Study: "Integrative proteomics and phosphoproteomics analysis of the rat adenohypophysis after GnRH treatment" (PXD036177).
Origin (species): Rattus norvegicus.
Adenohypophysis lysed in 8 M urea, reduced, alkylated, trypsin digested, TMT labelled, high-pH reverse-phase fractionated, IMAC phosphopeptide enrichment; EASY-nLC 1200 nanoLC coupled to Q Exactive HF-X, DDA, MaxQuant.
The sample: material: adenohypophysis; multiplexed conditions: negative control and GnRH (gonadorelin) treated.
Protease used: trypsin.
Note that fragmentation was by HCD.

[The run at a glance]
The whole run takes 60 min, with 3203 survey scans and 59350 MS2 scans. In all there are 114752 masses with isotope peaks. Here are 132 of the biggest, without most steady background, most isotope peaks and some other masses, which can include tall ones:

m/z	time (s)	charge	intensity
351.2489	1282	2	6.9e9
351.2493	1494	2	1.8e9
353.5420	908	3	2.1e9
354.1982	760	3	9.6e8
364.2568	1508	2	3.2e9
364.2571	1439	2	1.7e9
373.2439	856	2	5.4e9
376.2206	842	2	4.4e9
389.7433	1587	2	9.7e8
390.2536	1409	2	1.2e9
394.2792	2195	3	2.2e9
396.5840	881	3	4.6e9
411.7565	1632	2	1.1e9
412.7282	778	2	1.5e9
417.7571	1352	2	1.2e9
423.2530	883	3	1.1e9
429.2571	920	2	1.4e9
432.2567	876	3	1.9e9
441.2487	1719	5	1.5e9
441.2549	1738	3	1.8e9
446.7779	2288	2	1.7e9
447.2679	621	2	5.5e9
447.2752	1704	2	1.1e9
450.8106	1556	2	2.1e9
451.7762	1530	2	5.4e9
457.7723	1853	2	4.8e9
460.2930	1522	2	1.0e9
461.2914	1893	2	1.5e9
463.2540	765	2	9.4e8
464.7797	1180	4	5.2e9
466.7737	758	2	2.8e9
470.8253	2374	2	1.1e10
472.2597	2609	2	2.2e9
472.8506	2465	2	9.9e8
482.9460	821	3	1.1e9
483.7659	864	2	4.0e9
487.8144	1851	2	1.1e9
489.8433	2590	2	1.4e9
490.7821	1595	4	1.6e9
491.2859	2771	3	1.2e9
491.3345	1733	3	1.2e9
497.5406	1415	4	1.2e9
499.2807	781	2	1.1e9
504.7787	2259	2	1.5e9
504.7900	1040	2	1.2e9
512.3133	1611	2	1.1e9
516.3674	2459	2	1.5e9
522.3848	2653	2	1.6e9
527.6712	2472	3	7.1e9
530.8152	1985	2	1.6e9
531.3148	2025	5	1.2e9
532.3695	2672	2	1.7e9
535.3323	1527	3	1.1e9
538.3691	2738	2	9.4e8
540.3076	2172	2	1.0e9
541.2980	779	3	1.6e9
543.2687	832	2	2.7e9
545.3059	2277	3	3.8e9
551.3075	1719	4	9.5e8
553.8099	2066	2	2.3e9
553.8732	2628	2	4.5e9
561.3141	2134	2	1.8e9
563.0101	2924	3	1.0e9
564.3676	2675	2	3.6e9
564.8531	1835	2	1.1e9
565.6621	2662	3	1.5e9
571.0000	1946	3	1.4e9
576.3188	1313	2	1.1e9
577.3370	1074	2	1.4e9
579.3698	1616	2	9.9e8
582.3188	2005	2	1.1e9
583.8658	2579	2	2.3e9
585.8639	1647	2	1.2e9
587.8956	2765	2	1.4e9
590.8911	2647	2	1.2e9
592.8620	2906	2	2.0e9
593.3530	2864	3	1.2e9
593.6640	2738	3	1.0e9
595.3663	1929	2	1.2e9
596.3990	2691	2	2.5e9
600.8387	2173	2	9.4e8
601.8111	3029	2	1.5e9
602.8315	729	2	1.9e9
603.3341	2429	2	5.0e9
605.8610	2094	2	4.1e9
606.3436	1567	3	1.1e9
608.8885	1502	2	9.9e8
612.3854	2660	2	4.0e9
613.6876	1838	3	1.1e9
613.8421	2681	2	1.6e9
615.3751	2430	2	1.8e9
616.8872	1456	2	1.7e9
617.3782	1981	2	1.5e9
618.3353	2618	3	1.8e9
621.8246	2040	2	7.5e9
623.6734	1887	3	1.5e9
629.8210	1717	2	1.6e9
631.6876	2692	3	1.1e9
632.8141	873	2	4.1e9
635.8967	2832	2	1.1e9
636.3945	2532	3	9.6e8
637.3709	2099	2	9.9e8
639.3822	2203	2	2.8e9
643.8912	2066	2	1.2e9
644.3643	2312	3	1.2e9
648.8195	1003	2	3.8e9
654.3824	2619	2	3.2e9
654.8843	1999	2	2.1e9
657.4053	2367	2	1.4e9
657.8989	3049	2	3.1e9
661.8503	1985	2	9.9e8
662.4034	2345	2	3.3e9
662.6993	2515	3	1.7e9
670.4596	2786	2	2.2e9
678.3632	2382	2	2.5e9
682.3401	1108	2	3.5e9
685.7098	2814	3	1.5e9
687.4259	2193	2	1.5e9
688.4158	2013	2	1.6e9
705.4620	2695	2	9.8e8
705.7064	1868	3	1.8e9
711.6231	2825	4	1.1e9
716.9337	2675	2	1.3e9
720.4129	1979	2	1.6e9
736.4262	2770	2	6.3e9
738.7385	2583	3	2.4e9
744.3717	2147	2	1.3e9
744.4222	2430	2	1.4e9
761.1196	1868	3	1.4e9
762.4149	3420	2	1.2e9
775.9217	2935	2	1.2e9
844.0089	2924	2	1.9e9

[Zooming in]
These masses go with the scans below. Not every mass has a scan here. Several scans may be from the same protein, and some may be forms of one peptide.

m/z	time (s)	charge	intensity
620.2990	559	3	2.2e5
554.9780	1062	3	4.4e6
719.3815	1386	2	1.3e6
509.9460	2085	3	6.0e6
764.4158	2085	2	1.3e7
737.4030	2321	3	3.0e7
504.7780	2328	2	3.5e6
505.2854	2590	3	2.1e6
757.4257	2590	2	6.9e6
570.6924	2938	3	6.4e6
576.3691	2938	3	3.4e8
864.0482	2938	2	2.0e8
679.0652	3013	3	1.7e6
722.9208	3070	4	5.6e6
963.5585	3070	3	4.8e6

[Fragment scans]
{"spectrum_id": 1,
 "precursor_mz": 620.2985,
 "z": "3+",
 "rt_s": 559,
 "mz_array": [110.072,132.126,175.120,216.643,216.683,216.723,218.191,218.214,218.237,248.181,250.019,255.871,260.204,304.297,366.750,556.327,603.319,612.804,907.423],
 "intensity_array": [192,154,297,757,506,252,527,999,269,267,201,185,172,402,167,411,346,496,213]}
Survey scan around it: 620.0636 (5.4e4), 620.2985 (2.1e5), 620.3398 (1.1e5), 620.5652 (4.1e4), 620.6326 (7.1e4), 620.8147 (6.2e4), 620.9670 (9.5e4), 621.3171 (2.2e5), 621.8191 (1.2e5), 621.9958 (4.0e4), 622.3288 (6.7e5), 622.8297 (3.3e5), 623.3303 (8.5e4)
Putative IDs: not identified

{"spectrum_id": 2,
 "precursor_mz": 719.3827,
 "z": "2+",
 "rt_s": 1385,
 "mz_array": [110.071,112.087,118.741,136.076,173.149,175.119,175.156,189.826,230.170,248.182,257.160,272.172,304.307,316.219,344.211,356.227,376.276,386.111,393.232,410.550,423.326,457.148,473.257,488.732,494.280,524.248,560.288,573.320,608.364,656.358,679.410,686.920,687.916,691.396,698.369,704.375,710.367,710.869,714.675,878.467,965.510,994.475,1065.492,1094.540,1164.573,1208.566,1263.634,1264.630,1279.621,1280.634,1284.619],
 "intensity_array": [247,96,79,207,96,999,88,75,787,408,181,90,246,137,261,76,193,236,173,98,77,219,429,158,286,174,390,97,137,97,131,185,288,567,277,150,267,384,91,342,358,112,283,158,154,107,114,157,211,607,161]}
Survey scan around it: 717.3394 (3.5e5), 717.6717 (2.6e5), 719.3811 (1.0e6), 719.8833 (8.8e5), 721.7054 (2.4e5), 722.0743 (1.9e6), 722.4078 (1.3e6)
Putative IDs:
- [TMT6plex]-NESPSYSAVVR (0.99)
Peak assignments: 112.09 imm R-17, 136.08 imm Y, 175.12 y1, 230.17 whole tag, 257.16 y2-17, 316.22 a1, 344.21 b1, 356.23 y3-17, 473.26 b2, 560.29 b3, 710.37 prec-18^2, 710.87 prec-17^2, 878.47 y8, 965.51 y9, 994.48 b7, 1065.49 b8, 1094.54 y10, 1164.57 b9, 1263.63 b10, 1264.63 b10 13C

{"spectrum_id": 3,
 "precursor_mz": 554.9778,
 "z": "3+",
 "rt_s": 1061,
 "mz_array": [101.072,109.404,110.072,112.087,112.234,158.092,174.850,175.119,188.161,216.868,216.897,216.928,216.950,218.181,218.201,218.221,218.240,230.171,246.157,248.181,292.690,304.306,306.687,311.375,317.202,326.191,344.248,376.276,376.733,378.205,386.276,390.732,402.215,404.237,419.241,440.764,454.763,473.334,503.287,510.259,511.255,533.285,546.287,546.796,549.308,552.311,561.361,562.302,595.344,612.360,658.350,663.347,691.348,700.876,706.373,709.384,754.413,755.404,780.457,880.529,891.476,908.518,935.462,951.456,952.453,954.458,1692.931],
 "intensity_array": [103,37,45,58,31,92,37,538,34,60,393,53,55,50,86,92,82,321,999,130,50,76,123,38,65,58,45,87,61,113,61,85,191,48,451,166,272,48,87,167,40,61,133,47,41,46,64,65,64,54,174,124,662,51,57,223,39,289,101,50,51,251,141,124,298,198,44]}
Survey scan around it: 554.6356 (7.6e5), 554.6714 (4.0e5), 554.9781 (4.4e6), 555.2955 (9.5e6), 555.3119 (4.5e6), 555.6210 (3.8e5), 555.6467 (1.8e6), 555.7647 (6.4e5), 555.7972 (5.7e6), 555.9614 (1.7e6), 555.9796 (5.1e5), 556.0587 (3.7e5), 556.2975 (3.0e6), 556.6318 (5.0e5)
Putative IDs:
- [TMT6plex]-RPEPAQPPISDAR (0.99)
Peak assignments: 101.07 imm Q, 112.09 imm R-17, 158.09 y1-17, 175.12 y1, 230.17 whole tag, 246.16 y2, 306.69 b3^2, 378.21 y7^2, 386.28 b1, 390.73 b5^2, 454.76 b6^2, 503.29 b7^2, 510.26 int PPISD, 595.34 b3-17, 612.36 b3, 658.35 y6, 700.88 b11-17^2, 709.38 b11^2, 755.40 y7, 780.46 b5, 908.52 b6

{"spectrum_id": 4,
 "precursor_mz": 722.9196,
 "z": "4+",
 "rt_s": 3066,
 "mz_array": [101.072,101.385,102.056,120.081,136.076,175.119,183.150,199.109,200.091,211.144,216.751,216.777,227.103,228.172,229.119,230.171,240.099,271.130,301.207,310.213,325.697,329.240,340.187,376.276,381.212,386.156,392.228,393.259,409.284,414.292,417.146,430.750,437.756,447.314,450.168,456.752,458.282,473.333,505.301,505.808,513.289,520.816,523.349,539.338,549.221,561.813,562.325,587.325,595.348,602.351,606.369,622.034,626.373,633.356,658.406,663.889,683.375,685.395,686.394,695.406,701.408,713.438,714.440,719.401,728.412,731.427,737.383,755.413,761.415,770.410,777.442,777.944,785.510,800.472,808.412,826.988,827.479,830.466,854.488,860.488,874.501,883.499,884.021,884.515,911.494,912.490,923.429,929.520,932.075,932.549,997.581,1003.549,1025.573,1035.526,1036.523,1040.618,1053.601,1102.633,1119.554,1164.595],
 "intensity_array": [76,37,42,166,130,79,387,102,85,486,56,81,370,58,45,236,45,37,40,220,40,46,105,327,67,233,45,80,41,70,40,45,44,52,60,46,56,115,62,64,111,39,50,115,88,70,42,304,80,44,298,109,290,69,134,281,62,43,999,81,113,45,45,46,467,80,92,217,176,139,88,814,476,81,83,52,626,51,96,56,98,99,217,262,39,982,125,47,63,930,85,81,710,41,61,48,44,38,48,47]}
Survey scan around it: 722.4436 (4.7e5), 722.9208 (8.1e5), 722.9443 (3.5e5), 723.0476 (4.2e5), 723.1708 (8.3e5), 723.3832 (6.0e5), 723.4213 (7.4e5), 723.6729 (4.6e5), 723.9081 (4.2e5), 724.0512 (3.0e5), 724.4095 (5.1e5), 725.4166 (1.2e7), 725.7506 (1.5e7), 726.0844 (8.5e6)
Putative IDs:
- [TMT6plex]-VEEVPELPLVVEDK[TMT6plex]VESYK[TMT6plex] (0.99)
Peak assignments: 102.06 imm E, 136.08 imm Y, 183.15 int LP-28, 199.11 int PE-28, 211.14 int LP, 227.10 int PE, 229.12 int EV, 230.17 whole tag, 310.21 int PLV, 329.24 b1, 340.19 int PEL, 376.28 y1, 409.28 int PLVV, 458.28 b2, 539.34 y2, 587.33 b3, 606.37 y6^2, 622.03 y12^3, 626.37 y3, 663.89 y7^2, 686.39 b4, 701.41 int VEDK[TMT6plex], 719.40 y8-18^2, 728.41 y8^2, 755.41 y4, 777.94 y9^2, 827.48 y10^2, 854.49 y5, 884.02 y11^2, 884.52 y11^2 13C, 912.49 b6, 932.55 y12^2, 997.58 a7, 1025.57 b7, 1053.60 y14^2

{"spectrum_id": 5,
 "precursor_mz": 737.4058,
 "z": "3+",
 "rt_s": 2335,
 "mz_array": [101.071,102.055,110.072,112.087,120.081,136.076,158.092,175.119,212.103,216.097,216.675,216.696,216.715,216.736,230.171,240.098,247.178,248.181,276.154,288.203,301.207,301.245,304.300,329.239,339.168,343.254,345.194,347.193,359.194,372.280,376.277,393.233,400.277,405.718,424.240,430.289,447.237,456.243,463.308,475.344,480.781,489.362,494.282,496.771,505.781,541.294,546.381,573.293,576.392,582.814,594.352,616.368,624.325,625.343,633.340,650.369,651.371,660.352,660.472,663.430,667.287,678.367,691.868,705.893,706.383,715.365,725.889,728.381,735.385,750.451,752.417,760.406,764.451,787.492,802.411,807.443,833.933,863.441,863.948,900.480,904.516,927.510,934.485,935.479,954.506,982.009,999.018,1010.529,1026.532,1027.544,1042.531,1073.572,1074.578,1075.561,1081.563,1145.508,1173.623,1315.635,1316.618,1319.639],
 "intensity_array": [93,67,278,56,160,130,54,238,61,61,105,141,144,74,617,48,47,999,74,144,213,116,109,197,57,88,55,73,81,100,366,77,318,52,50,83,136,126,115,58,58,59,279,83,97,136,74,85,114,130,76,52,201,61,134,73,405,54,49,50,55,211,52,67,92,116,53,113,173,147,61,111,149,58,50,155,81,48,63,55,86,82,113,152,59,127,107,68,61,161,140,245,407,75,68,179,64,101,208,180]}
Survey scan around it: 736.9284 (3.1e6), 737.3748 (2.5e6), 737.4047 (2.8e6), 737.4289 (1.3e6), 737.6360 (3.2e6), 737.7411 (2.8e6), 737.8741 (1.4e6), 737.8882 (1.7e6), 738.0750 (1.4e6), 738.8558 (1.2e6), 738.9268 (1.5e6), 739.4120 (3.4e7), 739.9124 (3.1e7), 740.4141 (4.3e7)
Putative IDs:
- [TMT6plex]-LTHNDTVATTYLGMSK[TMT6plex] (0.99)
Peak assignments: 110.07 imm H, 136.08 imm Y, 230.17 whole tag, 343.25 b1, 376.28 y1, 405.72 b5^2, 447.24 b6-18^2, 456.24 b6^2, 463.31 y2, 496.77 b7-18^2, 505.78 b7^2, 541.29 b8^2, 582.81 b9-18^2, 594.35 y3, 633.34 b10-18^2, 650.37 y10^2, 651.37 y4, 678.37 b4-17, 691.87 y11-18^2, 715.37 b11-17^2, 764.45 y5, 927.51 y6, 934.49 y15^2, 1010.53 b7, 1081.56 b8

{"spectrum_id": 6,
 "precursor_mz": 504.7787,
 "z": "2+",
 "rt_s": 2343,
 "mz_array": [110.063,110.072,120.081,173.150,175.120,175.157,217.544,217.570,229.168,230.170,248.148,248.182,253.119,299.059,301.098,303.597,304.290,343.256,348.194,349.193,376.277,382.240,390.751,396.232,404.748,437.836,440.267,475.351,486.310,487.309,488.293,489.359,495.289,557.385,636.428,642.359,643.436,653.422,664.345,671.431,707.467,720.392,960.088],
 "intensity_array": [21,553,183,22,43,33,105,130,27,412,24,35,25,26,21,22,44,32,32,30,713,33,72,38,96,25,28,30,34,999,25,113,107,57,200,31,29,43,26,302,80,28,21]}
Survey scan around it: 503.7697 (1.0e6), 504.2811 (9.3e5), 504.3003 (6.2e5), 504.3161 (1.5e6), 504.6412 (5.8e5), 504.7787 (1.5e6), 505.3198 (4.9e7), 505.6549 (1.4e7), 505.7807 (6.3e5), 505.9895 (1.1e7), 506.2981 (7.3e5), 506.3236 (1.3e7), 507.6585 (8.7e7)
Putative IDs: unassigned

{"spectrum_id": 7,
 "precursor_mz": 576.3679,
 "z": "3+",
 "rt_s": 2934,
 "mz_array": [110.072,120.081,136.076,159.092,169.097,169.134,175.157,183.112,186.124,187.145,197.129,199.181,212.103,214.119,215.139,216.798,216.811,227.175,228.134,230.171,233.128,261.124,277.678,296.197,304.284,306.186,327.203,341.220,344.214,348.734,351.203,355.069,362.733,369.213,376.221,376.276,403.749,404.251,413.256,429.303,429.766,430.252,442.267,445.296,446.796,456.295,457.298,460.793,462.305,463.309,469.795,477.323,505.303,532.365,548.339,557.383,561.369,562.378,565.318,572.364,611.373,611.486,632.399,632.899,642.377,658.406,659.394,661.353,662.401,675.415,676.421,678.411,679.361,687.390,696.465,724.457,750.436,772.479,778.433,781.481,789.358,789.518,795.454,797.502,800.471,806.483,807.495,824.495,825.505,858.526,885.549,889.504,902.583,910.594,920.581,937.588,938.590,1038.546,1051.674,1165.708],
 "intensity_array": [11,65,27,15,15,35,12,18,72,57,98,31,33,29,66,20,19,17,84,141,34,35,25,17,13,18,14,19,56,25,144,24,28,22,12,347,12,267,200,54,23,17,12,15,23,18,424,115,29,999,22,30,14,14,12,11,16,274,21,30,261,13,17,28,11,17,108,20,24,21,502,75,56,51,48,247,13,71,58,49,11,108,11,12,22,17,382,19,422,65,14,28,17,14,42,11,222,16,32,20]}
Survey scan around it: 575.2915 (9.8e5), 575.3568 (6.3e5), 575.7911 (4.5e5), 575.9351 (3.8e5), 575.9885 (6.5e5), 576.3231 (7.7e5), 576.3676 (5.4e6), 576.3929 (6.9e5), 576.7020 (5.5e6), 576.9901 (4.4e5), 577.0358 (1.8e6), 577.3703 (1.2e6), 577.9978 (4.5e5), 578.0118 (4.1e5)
Putative IDs:
- [TMT6plex]-NIPGITLLNVSK[TMT6plex] (0.99)
Peak assignments: 186.12 int NV-28, 187.15 int IT-28, 197.13 int IT-18, 199.18 int LL-28, 214.12 int NV, 215.14 int IT, 227.18 int LL, 228.13 int LN, 230.17 whole tag, 327.20 int LNV, 341.22 int LLN, 344.21 b1, 369.21 int PGIT, 376.28 y1, 429.30 a2, 442.27 int TLLN, 445.30 y2-18, 457.30 b2, 463.31 y2, 562.38 y3, 611.37 b4, 658.41 y4-18, 659.39 y4-17, 676.42 y4, 696.47 a5, 724.46 b5, 772.48 y5-17, 807.50 b6-18, 825.51 b6, 902.58 y6, 910.59 a7, 920.58 b7-18, 938.59 b7, 1051.67 b8, 1165.71 b9

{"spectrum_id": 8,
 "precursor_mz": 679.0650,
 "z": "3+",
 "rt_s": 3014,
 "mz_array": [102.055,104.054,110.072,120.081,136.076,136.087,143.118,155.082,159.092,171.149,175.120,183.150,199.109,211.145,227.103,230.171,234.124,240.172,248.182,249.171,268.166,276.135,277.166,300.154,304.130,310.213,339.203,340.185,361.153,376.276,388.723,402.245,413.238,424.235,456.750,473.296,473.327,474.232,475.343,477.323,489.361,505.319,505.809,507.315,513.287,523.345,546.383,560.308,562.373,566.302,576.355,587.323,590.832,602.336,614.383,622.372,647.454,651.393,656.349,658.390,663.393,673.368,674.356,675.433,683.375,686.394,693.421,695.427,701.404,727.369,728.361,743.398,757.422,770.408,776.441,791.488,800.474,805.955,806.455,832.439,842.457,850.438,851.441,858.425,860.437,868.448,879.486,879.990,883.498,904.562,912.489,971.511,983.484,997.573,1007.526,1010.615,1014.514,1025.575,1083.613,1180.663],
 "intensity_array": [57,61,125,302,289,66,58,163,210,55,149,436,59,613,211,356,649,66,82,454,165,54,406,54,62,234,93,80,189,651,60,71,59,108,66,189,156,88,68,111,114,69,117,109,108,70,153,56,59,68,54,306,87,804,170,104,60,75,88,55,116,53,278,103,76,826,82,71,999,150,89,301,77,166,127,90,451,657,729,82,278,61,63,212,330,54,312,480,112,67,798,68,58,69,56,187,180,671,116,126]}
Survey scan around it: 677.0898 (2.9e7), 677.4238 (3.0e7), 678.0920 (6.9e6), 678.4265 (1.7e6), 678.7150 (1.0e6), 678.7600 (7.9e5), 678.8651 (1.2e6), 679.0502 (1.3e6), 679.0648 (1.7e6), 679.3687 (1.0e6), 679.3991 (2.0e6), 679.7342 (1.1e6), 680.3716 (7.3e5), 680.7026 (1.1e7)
Against scan 4, the neutral mass is about 853.48 Da lighter. Shared peaks include that scan's b3, b4, b6, b7 and y1. Shifted by that mass, divided by the ion's charge: scan 4's y12^2 to 505.81 (y7^2 here).
Putative IDs:
- [TMT6plex]-VEEVPELPLVVED[Dehydrated]K[TMT6plex] (0.85)
- none of these (0.15)
Peak assignments: 102.06 imm E, 230.17 whole tag, 310.21 int PLV, 340.19 int PEL, 376.28 y1, 473.30 y2, 505.81 y7^2, 587.32 b3, 602.34 y3, 686.39 b4, 701.40 y4, 800.47 y5, 912.49 b6, 997.57 a7, 1010.62 y7, 1025.58 b7

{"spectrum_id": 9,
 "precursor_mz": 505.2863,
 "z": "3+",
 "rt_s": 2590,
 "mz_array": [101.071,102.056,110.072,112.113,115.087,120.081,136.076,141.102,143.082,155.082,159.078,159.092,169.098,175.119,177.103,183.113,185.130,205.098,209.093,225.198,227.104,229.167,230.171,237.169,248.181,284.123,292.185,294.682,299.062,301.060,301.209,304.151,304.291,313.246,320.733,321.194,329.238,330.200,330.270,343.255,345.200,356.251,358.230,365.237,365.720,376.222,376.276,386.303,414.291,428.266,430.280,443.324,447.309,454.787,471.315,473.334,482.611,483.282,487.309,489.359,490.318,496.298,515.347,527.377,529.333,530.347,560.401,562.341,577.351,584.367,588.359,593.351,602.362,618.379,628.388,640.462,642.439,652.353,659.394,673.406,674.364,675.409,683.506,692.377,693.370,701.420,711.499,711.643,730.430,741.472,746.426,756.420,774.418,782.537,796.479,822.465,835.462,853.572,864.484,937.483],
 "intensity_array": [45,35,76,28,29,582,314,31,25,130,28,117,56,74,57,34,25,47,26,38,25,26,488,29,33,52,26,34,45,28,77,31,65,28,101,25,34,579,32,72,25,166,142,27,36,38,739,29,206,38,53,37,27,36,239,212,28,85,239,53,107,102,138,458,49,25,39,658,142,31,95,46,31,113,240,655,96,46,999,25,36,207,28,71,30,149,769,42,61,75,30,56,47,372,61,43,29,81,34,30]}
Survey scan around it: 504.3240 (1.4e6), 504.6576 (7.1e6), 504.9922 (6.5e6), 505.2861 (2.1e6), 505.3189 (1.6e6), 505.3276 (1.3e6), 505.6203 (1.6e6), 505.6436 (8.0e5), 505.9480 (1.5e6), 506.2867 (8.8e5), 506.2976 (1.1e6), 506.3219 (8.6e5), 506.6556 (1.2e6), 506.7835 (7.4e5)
Putative IDs:
- [TMT6plex]-QIFGFDSNK[TMT6plex] (0.99)
Peak assignments: 101.07 imm Q, 120.08 imm F, 230.17 whole tag, 358.23 b1, 376.28 y1, 443.32 a2, 471.32 b2, 490.32 y2, 577.35 y3, 618.38 b3, 674.36 y4-18, 675.41 b4, 692.38 y4, 822.47 b5, 937.48 b6
Apparently also in the isolation window: [TMT6plex]-AIILAAAPGEK[TMT6plex] [z=3] - 414.29 b2, 527.38 b3, 562.34 y3, 640.46 b4, 659.39 y4, 711.50 b5, 730.43 y5, 782.54 b6, 853.57 b7

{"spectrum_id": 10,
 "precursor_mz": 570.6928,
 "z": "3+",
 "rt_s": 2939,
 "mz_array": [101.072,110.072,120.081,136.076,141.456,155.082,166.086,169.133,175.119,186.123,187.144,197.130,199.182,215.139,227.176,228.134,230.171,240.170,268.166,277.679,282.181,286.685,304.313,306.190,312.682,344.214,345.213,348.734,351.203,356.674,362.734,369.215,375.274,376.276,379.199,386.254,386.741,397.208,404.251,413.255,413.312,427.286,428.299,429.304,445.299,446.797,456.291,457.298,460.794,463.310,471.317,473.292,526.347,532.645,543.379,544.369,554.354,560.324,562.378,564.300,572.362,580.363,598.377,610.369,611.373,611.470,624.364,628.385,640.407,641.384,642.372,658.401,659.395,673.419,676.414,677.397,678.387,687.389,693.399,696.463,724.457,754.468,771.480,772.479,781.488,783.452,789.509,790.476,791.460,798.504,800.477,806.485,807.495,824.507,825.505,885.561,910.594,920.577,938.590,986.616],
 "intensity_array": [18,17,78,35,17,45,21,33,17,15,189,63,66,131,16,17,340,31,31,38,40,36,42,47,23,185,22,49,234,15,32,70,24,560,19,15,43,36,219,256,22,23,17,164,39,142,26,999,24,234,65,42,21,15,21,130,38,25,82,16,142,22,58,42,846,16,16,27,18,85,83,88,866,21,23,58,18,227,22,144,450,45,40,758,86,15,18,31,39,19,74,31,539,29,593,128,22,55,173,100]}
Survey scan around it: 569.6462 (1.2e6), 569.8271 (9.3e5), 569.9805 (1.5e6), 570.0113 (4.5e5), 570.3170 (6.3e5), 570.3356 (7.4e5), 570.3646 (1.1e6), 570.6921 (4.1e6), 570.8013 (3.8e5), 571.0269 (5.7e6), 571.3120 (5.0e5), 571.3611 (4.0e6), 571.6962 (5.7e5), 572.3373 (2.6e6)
Against scan 7, the neutral mass is about 17.03 Da lighter. Shared peaks include that scan's b2, b4, b5, b6, b7, y1, y2 and y3. Moved by the same mass: that scan's y4 to 659.40, y6 to 885.56.
Putative IDs:
- [TMT6plex]-NIPGITLLN[Ammonia-loss]VSK[TMT6plex] (0.75)
- none of these (0.25)
Peak assignments: 155.08 int PG, 187.14 int IT-28, 197.13 int IT-18, 199.18 int LL-28, 215.14 int IT, 227.18 int LL, 230.17 whole tag, 268.17 int IPG, 344.21 b1, 369.22 int PGIT, 376.28 y1, 386.74 y5^2, 397.21 int LN[Ammonia-loss]VS, 429.30 a2, 445.30 y2-18, 456.29 y11^3, 457.30 b2, 463.31 y2, 544.37 y3-18, 554.35 b3, 562.38 y3, 611.37 b4, 641.38 y4-18, 642.37 y4-17, 659.40 y4, 696.46 a5, 724.46 b5, 754.47 y5-18, 772.48 y5, 807.50 b6-18, 825.51 b6, 885.56 y6, 910.59 a7, 920.58 b7-18, 938.59 b7, 986.62 y7

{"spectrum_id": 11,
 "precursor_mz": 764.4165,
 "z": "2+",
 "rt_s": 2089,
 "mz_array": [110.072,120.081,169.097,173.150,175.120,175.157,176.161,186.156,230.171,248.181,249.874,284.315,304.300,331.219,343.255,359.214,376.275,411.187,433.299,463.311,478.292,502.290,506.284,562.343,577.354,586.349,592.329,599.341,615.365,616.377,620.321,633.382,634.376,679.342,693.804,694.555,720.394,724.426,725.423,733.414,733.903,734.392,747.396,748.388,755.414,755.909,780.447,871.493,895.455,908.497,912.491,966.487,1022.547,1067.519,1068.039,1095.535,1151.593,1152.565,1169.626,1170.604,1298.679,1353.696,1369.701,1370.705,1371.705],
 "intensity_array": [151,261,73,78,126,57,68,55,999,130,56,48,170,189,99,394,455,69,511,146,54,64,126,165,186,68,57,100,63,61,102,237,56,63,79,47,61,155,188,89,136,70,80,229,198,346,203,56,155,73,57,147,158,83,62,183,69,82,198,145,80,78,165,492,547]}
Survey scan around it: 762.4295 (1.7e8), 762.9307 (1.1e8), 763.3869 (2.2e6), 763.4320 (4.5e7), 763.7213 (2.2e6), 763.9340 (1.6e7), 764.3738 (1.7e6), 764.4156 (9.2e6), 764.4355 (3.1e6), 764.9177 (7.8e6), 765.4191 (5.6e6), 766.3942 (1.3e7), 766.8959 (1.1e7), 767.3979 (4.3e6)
Putative IDs:
- [TMT6plex]-EFNQFAEGK[TMT6plex] (0.99)
Peak assignments: 120.08 imm F, 230.17 whole tag, 331.22 a1, 359.21 b1, 376.28 y1, 433.30 y2, 478.29 a2, 506.28 b2, 562.34 y3, 592.33 a3, 615.37 y4-18, 620.32 b3, 633.38 y4, 720.39 a4, 748.39 b4, 755.41 prec-18^2, 755.91 prec-17^2, 780.45 y5, 895.46 b5, 908.50 y6, 966.49 b6, 1022.55 y7, 1095.54 b7, 1151.59 y8-18, 1152.57 b8, 1169.63 y8

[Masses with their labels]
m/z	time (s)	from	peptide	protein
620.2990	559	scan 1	unknown	-
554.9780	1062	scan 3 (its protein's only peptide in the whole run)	[TMT6plex]-RPEPAQPPISDAR	Wasf3 (rests on one peptide)
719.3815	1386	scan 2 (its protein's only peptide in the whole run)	[TMT6plex]-NESPSYSAVVR	Zfyve26 (rests on one peptide)
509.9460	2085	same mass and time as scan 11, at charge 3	[TMT6plex]-EFNQFAEGK[TMT6plex]	Dysf
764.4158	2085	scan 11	[TMT6plex]-EFNQFAEGK[TMT6plex]	Dysf
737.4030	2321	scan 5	[TMT6plex]-LTHNDTVATTYLGMSK[TMT6plex]	Dysf
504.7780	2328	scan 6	unknown	-
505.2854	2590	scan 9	[TMT6plex]-QIFGFDSNK[TMT6plex]	Dysf
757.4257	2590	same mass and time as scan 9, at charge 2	[TMT6plex]-QIFGFDSNK[TMT6plex]	Dysf
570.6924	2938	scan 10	[TMT6plex]-NIPGITLLN[Ammonia-loss]VSK[TMT6plex] (uncertain)	Rpl4, if the peptide is right
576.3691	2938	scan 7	[TMT6plex]-NIPGITLLNVSK[TMT6plex]	Rpl4
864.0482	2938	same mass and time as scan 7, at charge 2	[TMT6plex]-NIPGITLLNVSK[TMT6plex]	Rpl4
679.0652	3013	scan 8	[TMT6plex]-VEEVPELPLVVED[Dehydrated]K[TMT6plex]	Rpl4
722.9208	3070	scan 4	[TMT6plex]-VEEVPELPLVVEDK[TMT6plex]VESYK[TMT6plex]	Rpl4
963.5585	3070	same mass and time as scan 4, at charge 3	[TMT6plex]-VEEVPELPLVVEDK[TMT6plex]VESYK[TMT6plex]	Rpl4

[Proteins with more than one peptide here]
- Scans 4, 7 and 8: 3 peptides of Large ribosomal subunit protein uL4 (Rpl4, P50878). These scans cover residues 144-162 and 223-234 of its 421 residues. Scan 10 may belong here too.
- Scans 5, 9 and 11: 3 peptides of Dysferlin (Dysf, A0A0G2K7B6). These scans cover residues 438-446, 503-518 and 899-907 of its 2134 residues.